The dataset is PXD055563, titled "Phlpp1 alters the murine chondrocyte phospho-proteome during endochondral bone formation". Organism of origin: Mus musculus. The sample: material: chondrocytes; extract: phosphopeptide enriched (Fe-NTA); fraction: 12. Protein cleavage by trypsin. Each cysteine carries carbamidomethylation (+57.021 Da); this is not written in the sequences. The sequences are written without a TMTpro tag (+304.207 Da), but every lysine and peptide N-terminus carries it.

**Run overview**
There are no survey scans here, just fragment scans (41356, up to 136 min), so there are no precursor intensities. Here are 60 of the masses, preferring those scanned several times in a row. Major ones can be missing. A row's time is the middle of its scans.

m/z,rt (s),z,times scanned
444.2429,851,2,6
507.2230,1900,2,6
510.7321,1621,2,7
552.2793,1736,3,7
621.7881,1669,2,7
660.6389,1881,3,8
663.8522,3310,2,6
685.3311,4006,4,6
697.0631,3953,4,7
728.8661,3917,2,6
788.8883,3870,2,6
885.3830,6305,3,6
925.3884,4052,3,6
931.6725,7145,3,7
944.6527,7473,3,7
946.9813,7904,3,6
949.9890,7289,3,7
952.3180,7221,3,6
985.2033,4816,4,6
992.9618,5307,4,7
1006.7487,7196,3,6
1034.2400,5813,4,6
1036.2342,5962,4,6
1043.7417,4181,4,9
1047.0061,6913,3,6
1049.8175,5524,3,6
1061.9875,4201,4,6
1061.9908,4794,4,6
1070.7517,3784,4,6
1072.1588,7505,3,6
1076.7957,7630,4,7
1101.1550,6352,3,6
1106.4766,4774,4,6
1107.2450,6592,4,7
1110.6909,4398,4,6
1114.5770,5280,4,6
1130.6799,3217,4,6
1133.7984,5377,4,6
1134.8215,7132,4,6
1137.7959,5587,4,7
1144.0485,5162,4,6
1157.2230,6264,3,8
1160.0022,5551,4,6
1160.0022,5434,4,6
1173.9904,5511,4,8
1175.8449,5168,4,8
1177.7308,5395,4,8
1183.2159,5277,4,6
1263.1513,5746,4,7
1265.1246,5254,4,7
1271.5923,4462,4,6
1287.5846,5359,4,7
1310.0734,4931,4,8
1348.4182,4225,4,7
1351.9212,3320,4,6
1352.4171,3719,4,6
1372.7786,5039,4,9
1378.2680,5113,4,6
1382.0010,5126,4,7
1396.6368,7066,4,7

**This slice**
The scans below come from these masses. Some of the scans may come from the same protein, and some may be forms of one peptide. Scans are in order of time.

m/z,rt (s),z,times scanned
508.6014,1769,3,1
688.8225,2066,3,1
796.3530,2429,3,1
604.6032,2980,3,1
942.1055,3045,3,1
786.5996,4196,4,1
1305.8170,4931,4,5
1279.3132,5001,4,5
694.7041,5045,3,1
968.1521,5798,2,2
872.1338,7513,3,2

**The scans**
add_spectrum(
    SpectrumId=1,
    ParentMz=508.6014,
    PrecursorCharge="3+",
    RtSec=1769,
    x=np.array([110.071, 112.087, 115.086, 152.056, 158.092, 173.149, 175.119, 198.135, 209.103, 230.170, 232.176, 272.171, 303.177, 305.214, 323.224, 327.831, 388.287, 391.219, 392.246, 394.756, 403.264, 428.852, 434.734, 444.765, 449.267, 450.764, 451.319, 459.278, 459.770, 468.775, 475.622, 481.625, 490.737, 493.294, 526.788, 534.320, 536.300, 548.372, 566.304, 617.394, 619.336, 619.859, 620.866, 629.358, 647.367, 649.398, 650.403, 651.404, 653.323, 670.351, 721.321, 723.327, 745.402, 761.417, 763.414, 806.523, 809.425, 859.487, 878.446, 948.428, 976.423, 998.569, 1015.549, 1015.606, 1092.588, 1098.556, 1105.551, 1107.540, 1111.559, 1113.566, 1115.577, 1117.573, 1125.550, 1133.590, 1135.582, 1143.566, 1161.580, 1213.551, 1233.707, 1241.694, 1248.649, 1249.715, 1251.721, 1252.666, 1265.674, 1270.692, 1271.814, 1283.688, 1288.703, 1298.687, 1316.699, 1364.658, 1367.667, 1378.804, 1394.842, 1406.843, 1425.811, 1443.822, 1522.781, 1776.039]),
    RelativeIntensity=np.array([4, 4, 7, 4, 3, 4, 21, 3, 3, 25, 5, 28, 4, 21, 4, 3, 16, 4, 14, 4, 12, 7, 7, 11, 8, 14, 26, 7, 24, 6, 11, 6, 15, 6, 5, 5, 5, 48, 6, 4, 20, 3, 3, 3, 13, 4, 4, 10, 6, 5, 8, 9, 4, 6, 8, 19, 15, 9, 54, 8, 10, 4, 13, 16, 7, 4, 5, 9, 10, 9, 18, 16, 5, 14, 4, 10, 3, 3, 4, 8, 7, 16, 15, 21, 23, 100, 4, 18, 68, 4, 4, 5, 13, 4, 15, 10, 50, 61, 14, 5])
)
Best match: STCRS[Phospho]PK
Estimated probability: 0.90
From: Histone-lysine N-methyltransferase ASH1L (Ash1l, Q99MY8)
Fragment matches:
  112.087 immonium R-NH3
  305.214 whole tag
  392.246 b1
  451.319 y1
  493.294 b2
  548.372 y2
  617.394 y3-H3PO4
  653.323 b3
  809.425 b4
  878.446 b5-H3PO4
  948.428 a5
  976.423 b5

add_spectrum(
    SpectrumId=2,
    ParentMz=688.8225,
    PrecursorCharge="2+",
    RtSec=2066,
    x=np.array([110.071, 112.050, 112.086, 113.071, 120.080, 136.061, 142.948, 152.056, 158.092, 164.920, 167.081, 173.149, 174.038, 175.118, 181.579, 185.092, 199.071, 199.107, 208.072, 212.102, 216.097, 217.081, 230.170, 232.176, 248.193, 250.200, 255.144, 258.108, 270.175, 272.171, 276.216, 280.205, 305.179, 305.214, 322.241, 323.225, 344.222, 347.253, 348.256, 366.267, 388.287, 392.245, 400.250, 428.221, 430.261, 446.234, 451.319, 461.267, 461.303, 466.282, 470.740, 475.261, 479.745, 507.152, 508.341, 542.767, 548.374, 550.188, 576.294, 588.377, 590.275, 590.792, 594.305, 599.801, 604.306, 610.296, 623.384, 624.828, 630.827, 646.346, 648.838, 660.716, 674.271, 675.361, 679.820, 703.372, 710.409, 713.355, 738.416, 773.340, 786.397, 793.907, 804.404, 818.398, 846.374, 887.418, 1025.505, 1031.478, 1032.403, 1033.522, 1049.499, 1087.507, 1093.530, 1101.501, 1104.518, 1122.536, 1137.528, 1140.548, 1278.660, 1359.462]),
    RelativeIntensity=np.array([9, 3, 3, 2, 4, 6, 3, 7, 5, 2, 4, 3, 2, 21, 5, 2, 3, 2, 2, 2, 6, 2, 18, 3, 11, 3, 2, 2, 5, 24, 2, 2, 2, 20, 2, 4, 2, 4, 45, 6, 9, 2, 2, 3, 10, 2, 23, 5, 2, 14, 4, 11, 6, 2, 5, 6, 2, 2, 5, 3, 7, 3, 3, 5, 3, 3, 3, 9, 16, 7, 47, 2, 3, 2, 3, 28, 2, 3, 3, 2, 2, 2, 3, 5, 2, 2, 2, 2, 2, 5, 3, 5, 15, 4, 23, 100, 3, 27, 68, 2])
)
Best match: SS[Phospho]DVEQTAR
Estimated probability: 0.85
From: Serine/threonine-protein kinase Nek1 (Nek1, P51954)
Fragment matches:
  112.086 immonium R-NH3
  158.092 y1-NH3
  175.118 y1
  305.214 whole tag
  392.245 b1
  461.267 b2-H3PO4
  475.261 y4
  576.294 b3-H3PO4
  604.306 y5
  674.271 b3
  675.361 b4-H3PO4
  679.820 p-H2O 2+
  703.372 y6
  773.340 b4
  804.404 b5-H3PO4
  818.398 y7
  887.418 y8-H3PO4

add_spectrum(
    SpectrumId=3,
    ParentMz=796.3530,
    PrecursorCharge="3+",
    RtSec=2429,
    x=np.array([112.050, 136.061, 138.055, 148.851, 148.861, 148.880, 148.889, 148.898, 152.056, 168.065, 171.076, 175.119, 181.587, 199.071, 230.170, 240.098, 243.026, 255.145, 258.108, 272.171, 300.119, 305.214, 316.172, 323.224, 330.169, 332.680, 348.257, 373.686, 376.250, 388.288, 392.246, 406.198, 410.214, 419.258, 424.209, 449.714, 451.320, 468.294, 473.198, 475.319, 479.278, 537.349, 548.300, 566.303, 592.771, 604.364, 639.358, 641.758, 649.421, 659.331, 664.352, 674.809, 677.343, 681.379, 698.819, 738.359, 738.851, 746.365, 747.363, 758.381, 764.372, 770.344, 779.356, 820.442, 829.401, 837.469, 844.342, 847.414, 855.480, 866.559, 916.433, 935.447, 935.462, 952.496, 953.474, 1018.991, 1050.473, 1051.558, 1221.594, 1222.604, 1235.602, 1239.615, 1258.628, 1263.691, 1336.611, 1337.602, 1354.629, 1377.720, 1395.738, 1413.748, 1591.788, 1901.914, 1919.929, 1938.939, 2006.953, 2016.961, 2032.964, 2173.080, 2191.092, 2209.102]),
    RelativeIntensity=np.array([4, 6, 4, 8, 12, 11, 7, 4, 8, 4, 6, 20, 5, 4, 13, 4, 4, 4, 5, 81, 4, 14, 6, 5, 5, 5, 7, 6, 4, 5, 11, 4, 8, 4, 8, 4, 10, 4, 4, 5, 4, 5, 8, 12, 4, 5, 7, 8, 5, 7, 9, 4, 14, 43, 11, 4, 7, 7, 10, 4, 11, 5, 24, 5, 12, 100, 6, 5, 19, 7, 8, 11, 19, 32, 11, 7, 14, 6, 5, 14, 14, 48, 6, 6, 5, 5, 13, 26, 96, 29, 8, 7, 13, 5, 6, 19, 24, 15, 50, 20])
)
Best match: SSSES[Phospho]TSSTVN[Deamidated]GVPS[Phospho]RSPR
Estimated probability: 0.90
From: Histone-lysine N-methyltransferase ASH1L (Ash1l, Q99MY8)
Fragment matches:
  175.119 y1
  255.145 y2-NH3
  272.171 y2
  305.214 whole tag
  392.246 b1
  479.278 b2
  548.300 b3-H2O
  677.343 b4-H2O
  681.379 y6-H3PO4
  764.372 b5-H3PO4
  779.356 y6
  837.469 y8-H3PO4
  844.342 b5-H2O
  935.447 y8
  952.496 y9-H3PO4
  1050.473 y9
  1051.558 y10-H3PO4
  1354.629 b11-H3PO4

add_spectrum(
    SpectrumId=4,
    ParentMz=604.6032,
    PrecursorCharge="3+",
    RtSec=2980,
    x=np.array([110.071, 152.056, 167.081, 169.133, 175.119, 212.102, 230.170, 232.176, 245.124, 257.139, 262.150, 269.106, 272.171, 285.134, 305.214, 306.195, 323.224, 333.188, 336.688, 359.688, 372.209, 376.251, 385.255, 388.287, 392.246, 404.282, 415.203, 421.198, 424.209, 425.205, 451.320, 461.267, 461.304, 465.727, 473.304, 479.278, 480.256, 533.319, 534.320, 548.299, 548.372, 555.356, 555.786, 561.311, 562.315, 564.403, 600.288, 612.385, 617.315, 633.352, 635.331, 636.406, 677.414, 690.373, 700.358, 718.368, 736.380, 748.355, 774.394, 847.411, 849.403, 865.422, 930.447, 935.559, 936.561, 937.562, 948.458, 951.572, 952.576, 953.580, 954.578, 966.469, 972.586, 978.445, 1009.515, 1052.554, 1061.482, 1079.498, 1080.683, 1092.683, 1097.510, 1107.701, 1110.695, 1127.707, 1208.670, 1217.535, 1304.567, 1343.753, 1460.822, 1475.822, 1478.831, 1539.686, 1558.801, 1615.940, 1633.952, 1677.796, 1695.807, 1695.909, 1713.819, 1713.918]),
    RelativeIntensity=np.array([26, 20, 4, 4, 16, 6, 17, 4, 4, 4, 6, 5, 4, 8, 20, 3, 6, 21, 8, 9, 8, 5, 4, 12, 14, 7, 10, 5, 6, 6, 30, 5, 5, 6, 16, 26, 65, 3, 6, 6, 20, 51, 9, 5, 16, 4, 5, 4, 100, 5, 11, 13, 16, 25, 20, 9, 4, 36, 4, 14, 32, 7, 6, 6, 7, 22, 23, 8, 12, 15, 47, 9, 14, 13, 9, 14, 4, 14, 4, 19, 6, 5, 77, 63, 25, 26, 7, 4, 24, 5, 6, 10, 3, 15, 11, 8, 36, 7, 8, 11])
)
Best match: SSSS[Phospho]TETMHFASR
Estimated probability: 0.60
Runners-up: SSS[Phospho]STETMHFASR 0.35; SSSST[Phospho]ETMHFASR 0.05
These differ only in where the modification sits.
From: DENN domain containing 4A (Dennd4a, E9Q8V6)
Fragment matches under the best match:
  110.071 immonium H
  175.119 y1
  245.124 y2-NH3
  262.150 y2
  305.214 whole tag
  333.188 y3
  392.246 b1
  425.205 y7 2+
  461.267 b2-H2O
  479.278 b2
  480.256 y4
  548.299 b3-H2O
  600.288 y5-NH3
  617.315 y5
  635.331 b4-H3PO4
  736.380 b5-H3PO4
  748.355 y6
  849.403 y7
  865.422 b6-H3PO4
  966.469 b7-H3PO4
  978.445 y8
  1061.482 y9-H2O
  1079.498 y9
  1097.510 b8-H3PO4

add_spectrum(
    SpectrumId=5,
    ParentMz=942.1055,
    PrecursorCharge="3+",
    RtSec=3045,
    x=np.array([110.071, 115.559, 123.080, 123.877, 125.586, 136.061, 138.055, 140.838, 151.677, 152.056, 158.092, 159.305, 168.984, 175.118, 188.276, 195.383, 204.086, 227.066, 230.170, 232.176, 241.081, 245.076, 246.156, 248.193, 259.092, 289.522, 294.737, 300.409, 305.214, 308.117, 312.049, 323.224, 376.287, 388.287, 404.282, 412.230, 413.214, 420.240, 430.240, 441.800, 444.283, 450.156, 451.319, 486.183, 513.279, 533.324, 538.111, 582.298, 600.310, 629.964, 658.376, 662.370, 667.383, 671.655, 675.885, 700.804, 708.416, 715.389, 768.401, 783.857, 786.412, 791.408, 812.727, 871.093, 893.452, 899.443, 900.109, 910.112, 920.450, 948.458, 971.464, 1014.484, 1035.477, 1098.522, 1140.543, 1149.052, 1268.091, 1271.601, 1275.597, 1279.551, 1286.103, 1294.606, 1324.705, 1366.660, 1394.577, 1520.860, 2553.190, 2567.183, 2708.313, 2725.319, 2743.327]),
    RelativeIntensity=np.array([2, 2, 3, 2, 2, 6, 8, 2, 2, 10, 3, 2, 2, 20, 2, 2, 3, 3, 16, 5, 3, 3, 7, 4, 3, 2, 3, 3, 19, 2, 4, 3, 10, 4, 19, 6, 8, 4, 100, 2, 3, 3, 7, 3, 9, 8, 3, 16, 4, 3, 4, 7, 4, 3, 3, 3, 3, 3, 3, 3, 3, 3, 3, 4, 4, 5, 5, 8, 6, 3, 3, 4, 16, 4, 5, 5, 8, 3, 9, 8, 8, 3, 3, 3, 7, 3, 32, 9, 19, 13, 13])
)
Best match: VEEEEDEDDNKSVST[Phospho]PSAR
Estimated probability: 0.95
From: DENN domain containing 4A (Dennd4a, E9Q8V6)
Fragment matches:
  158.092 y1-NH3
  175.118 y1
  227.066 int ED-H2O
  241.081 int EE-H2O
  245.076 int ED
  246.156 y2
  259.092 int EE
  305.214 whole tag
  376.287 a1
  404.282 b1
  412.230 y4-H2O
  413.214 y4-NH3
  430.240 y4
  513.279 y5-H3PO4
  533.324 b2
  600.310 y6-H3PO4
  662.370 b3
  786.412 y8-H3PO4
  791.408 b4
  920.450 b5
  1014.484 b12 2+
  1035.477 b6
  1098.522 b14-H2O 2+
  1149.052 b15-H3PO4 2+
  1279.551 b8
  1394.577 b9

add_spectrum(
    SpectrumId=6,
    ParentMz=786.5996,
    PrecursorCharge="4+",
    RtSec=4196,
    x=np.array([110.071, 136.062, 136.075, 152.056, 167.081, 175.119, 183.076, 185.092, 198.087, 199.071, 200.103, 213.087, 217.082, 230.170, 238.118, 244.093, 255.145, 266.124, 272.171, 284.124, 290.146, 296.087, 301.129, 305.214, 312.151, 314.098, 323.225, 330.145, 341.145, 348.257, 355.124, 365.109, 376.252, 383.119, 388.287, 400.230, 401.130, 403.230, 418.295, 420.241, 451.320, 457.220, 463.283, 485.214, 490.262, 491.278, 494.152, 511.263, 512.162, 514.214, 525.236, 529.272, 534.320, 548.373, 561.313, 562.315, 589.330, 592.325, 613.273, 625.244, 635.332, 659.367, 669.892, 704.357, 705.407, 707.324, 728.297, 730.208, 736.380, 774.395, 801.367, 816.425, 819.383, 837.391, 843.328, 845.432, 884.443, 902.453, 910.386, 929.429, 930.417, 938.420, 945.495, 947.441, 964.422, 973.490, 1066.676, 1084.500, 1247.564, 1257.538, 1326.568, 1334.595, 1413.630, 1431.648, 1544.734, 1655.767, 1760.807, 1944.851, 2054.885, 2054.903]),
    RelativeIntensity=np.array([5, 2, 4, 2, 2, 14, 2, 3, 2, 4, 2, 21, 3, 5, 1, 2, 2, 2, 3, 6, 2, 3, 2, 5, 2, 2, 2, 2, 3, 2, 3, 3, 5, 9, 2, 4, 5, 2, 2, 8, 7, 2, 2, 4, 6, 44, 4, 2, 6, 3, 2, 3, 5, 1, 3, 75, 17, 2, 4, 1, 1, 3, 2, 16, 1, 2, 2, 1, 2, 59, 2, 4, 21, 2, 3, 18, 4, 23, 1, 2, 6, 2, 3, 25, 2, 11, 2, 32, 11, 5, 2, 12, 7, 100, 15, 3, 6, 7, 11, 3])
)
Best match: ADAPDAGAQSDSELPSY[Phospho]HQN[Deamidated]DVSLDR
Estimated probability: 0.90
From: Golgi-specific brefeldin A-resistance guanine nucleotide exchange factor 1 (Gbf1, Q6DFZ1)
Fragment matches:
  110.071 immonium H
  136.075 immonium Y
  167.081 int PS-H2O
  175.119 y1
  185.092 int PS
  199.071 int SE-H2O
  200.103 int AQ
  213.087 int PD
  217.082 int SE
  244.093 int QN[Deamidated]
  266.124 int HQ
  284.124 int DAP
  290.146 y2
  305.214 whole tag
  341.145 int PDAG
  348.257 a1
  376.252 b1
  403.230 y3
  463.283 a2
  490.262 y4
  491.278 b2
  534.320 a3
  562.315 b3
  589.330 y5
  659.367 b4
  704.357 y6
  774.395 b5
  801.367 y7-H2O
  819.383 y7
  845.432 b6
  884.443 b7-H2O
  902.453 b7
  929.429 y8-H2O
  930.417 y8-NH3
  945.495 a8
  947.441 y8
  973.490 b8
  1084.500 y9

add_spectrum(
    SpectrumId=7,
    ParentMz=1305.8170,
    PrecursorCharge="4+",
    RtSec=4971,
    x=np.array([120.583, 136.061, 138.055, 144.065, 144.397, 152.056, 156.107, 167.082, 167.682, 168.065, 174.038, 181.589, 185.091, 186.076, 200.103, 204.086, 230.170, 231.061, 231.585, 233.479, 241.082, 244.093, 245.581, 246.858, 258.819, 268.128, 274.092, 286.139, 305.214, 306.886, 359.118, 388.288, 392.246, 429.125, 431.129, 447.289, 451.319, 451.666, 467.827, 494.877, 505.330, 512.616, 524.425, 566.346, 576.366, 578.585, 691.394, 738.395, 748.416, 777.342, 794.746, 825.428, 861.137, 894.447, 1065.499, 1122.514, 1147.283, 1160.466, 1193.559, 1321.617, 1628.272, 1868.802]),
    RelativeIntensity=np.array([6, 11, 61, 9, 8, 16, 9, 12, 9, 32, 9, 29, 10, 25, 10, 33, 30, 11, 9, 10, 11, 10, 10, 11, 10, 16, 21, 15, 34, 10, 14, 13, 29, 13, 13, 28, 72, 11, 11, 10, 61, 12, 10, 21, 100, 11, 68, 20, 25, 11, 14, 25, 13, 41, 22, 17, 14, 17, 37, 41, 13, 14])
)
Best match: unassigned

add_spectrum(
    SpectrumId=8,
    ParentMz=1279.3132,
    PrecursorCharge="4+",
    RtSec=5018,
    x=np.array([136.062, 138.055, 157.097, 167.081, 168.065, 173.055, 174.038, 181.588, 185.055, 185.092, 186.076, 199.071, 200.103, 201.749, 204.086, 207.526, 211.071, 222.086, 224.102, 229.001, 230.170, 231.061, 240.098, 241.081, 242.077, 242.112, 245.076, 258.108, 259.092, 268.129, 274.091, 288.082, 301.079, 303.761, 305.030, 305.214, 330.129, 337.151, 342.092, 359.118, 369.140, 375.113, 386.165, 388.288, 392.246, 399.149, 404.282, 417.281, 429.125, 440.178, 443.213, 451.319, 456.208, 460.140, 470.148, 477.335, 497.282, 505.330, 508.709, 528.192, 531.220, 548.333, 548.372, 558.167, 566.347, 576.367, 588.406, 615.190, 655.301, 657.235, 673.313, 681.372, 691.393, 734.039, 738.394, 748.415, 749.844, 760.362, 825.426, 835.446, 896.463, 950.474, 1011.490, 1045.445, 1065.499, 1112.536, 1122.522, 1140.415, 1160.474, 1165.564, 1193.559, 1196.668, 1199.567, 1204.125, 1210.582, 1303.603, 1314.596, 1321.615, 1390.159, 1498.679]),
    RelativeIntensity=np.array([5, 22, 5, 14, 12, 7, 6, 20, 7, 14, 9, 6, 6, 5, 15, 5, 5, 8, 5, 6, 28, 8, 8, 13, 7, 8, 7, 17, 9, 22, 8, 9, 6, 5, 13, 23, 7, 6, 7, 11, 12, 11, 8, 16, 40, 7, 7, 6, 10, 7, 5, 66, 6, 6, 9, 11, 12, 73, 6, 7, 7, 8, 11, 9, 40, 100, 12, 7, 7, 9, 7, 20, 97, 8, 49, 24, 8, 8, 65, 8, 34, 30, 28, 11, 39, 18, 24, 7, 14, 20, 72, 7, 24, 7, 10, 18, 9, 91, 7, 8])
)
Best match: SSS[Phospho]DFFESEDQLQDTDDLDDSHRQSVCSMSDLEMEPDK selected as M+1
Estimated probability: 0.30
Runners-up: SS[Phospho]SDFFESEDQLQDTDDLDDSHRQSVCSMSDLEMEPDK selected as M+1 0.15
These differ only in where the modification sits.
From: Histone-lysine N-methyltransferase ASH1L (Ash1l, Q99MY8), if the peptide is right
Fragment matches under the best match:
  305.214 whole tag
  392.246 b1
  451.319 y1
  548.333 y2-H2O
  566.347 y2

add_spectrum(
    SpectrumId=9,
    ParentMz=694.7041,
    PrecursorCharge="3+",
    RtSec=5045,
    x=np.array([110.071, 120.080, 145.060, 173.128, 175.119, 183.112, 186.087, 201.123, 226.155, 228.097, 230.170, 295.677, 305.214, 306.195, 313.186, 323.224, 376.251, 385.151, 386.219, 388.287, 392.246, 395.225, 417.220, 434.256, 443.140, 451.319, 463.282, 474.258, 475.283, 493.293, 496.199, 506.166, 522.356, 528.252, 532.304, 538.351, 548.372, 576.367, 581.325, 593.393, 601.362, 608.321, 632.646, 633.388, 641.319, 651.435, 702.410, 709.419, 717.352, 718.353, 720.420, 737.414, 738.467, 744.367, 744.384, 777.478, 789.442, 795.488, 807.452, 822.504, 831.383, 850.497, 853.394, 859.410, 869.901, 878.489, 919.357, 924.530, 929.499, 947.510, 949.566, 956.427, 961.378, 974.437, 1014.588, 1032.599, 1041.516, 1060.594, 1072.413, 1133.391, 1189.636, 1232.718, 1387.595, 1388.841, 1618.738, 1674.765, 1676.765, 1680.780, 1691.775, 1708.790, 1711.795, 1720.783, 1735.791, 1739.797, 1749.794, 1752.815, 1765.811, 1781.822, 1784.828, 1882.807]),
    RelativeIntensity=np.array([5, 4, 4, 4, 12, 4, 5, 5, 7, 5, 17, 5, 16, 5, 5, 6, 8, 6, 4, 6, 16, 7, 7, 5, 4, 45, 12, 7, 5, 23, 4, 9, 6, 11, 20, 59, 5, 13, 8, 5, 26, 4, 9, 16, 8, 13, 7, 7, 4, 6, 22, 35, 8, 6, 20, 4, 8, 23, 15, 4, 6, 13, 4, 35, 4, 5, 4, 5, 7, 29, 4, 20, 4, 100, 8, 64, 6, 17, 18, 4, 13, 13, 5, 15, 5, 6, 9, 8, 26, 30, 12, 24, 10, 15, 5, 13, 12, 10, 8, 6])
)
Best match: ASLGSSAS[Phospho]LEGSLSK
Estimated probability: 0.98
From: DENN domain containing 4A (Dennd4a, E9Q8V6)
Fragment matches:
  305.214 whole tag
  376.251 b1
  451.319 y1
  463.282 b2
  538.351 y2
  548.372 a3
  576.367 b3
  633.388 b4
  651.435 y3
  702.410 b5-H2O
  720.420 b5
  738.467 y4
  777.478 y5-H2O
  789.442 b6-H2O
  795.488 y5
  807.452 b6
  850.497 a7
  878.489 b7
  924.530 y6
  947.510 b8-H3PO4
  1060.594 b9-H3PO4
  1189.636 b10-H3PO4

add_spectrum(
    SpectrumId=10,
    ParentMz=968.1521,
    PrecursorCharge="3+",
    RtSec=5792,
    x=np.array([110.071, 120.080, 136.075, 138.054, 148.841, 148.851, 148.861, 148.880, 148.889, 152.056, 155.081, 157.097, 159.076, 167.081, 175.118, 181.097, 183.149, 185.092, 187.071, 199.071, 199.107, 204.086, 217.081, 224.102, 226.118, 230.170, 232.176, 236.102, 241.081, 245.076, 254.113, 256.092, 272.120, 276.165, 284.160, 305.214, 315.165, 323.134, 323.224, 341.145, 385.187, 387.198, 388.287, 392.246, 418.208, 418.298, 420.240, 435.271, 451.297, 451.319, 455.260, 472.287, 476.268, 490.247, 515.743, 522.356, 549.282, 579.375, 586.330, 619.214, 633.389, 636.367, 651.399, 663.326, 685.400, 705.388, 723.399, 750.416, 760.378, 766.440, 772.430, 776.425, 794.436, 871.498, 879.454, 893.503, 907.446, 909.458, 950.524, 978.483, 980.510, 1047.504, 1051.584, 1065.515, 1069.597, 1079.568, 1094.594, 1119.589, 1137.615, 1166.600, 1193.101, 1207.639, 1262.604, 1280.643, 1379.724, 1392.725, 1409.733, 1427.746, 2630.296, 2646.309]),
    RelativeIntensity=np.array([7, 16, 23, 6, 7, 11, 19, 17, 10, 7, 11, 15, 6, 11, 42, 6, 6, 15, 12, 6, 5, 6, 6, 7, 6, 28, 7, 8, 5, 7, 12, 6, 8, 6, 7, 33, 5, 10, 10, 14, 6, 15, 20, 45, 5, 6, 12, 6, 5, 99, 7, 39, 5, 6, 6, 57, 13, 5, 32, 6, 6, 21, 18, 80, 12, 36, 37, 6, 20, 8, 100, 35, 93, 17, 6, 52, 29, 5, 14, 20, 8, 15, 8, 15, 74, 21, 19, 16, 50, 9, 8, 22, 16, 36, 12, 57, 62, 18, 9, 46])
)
Best match: SPFSAVGESNLPSSS[Phospho]PTVSVNPVTR selected as M+2
Estimated probability: 0.75
Runners-up: SPFSAVGESNLPSS[Phospho]SPTVSVNPVTR selected as M+2 0.15; SPFSAVGESNLPS[Phospho]SSPTVSVNPVTR selected as M+2 0.10
These differ only in where the modification sits.
From: Histone-lysine N-methyltransferase ASH1L (Ash1l, Q99MY8)
Fragment matches under the best match:
  120.080 immonium F
  157.097 int VG
  159.076 int SA
  167.081 int PS-H2O
  175.118 y1
  181.097 int PT-H2O
  185.092 int PS
  187.071 int GE
  199.071 int ES-H2O
  199.107 int PT
  217.081 int ES
  276.165 y2
  305.214 whole tag
  315.165 int SNL
  392.246 b1
  455.260 y4-NH3
  472.287 y4
  586.330 y5
  636.367 b3
  685.400 y6
  705.388 b4-H2O
  723.399 b4
  766.440 a5
  772.430 y7
  776.425 b5-H2O
  794.436 b5
  871.498 y8
  893.503 b6
  950.524 b7
  1051.584 y10-H2O
  1069.597 y10
  1079.568 b8
  1166.600 b9
  1280.643 b10
  1409.733 y14-H3PO4

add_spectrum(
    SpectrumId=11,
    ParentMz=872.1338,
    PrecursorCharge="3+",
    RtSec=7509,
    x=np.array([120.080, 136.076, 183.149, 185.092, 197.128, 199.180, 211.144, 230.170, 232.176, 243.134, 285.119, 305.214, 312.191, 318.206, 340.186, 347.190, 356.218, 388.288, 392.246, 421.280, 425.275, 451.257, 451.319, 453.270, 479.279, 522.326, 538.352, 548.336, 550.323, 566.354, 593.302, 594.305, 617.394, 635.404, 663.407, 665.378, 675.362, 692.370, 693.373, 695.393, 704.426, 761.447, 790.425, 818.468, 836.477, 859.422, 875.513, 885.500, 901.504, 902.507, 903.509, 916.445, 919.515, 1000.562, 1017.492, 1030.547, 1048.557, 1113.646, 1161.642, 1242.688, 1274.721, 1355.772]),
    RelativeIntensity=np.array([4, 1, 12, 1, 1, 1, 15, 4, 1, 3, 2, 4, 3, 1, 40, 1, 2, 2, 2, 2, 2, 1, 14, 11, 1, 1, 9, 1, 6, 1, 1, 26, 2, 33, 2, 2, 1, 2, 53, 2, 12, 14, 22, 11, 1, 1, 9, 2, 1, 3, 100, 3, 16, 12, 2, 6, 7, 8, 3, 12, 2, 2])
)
Best match: SSDVPLPLELLETGGS[Phospho]PSK
Estimated probability: 0.99
From: Serine/threonine-protein kinase Nek1 (Nek1, P51954)
Fragment matches:
  183.149 int PL-CO
  185.092 int PS
  197.128 int VP
  211.144 int PL
  243.134 int LE
  305.214 whole tag
  318.206 y3 2+
  340.186 int PLE
  356.218 int LEL
  392.246 b1
  421.280 int PLPL
  451.319 y1
  453.270 int LPLE
  479.279 b2
  538.352 y2
  550.323 int PLPLE
  566.354 int PLELL
  594.305 b3
  617.394 y3-H2O
  635.404 y3
  663.407 int PLPLEL
  665.378 a4
  675.362 b4-H2O
  693.373 b4
  695.393 int PLELLE
  704.426 y4-H3PO4
  761.447 y5-H3PO4
  790.425 b5
  818.468 y6-H3PO4
  859.422 y5
  875.513 a6
  885.500 b6-H2O
  903.509 b6
  916.445 y6
  919.515 y7-H3PO4
  1000.562 b7
  1017.492 y7
  1048.557 y8-H3PO4
  1113.646 b8
  1161.642 y9-H3PO4
  1242.688 b9
  1274.721 y10-H3PO4
  1355.772 b10

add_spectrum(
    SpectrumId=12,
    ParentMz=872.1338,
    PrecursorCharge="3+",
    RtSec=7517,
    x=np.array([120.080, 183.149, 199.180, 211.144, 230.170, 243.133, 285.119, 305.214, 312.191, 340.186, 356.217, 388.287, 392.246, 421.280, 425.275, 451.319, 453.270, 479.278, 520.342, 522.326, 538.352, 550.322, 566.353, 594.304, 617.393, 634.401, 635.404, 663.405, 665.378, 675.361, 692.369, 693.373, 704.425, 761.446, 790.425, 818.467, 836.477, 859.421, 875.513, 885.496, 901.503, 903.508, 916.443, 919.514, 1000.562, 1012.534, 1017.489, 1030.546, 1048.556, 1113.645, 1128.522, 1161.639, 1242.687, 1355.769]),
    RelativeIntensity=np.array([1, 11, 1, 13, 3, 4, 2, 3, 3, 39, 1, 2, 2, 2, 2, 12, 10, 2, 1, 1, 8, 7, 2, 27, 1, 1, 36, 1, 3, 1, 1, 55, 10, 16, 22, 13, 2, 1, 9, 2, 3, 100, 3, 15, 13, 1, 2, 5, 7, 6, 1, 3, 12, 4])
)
Same precursor as scan 11 and at about the same time. The peaks in common include that scan's b9, b10, y1, y2, y3, y5, y6 and y7.
Best match: SSDVPLPLELLETGGS[Phospho]PSK
Estimated probability: 0.99
From: Serine/threonine-protein kinase Nek1 (Nek1, P51954)
Fragment matches:
  183.149 int PL-CO
  211.144 int PL
  243.133 int LE
  305.214 whole tag
  340.186 int PLE
  356.217 int LEL
  392.246 b1
  421.280 int PLPL
  451.319 y1
  453.270 int LPLE
  479.278 b2
  520.342 y2-H2O
  538.352 y2
  550.322 int PLPLE
  566.353 int PLELL
  594.304 b3
  617.393 y3-H2O
  635.404 y3
  663.405 int PLPLEL
  665.378 a4
  675.361 b4-H2O
  693.373 b4
  704.425 y4-H3PO4
  761.446 y5-H3PO4
  790.425 b5
  818.467 y6-H3PO4
  859.421 y5
  875.513 a6
  885.496 b6-H2O
  903.508 b6
  916.443 y6
  919.514 y7-H3PO4
  1000.562 b7
  1017.489 y7
  1048.556 y8-H3PO4
  1113.645 b8
  1128.522 y8-H2O
  1161.639 y9-H3PO4
  1242.687 b9
  1355.769 b10

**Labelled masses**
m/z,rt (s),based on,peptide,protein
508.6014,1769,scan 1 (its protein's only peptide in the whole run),STCRS[Phospho]PK,Ash1l (rests on one peptide)
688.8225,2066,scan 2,SS[Phospho]DVEQTAR,Nek1
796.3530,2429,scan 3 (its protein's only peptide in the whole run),SSSES[Phospho]TSSTVN[Deamidated]GVPS[Phospho]RSPR,Ash1l (rests on one peptide)
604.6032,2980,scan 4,SSSS[Phospho]TETMHFASR (site uncertain),Dennd4a
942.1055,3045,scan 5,VEEEEDEDDNKSVST[Phospho]PSAR,Dennd4a
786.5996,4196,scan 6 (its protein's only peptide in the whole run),ADAPDAGAQSDSELPSY[Phospho]HQN[Deamidated]DVSLDR,Gbf1 (rests on one peptide)
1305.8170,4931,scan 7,unknown,-
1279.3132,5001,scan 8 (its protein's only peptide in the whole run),SSS[Phospho]DFFESEDQLQDTDDLDDSHRQSVCSMSDLEMEPDK selected as M+1 (only a guess),"Ash1l, if the peptide is right (rests on one peptide)"
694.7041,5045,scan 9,ASLGSSAS[Phospho]LEGSLSK,Dennd4a
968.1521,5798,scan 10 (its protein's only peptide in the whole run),SPFSAVGESNLPSSS[Phospho]PTVSVNPVTR selected as M+2 (site uncertain),Ash1l (rests on one peptide)
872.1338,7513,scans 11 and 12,SSDVPLPLELLETGGS[Phospho]PSK,Nek1

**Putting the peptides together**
- Scans 1, 3 and 10: 3 peptides of Histone-lysine N-methyltransferase ASH1L (Ash1l, Q99MY8). These scans cover residues 544-568, 725-731 and 1684-1702 of its 2958 residues. Scan 8 may belong here too.
- Scans 2, 11 and 12: 2 peptides of Serine/threonine-protein kinase Nek1 (Nek1, P51954). These scans cover residues 603-621 and 1080-1088 of its 1203 residues.
- Scans 4, 5 and 9: 3 peptides of DENN domain containing 4A (Dennd4a, E9Q8V6). These scans cover residues 1183-1201, 1404-1418 and 1509-1521 of its 1869 residues.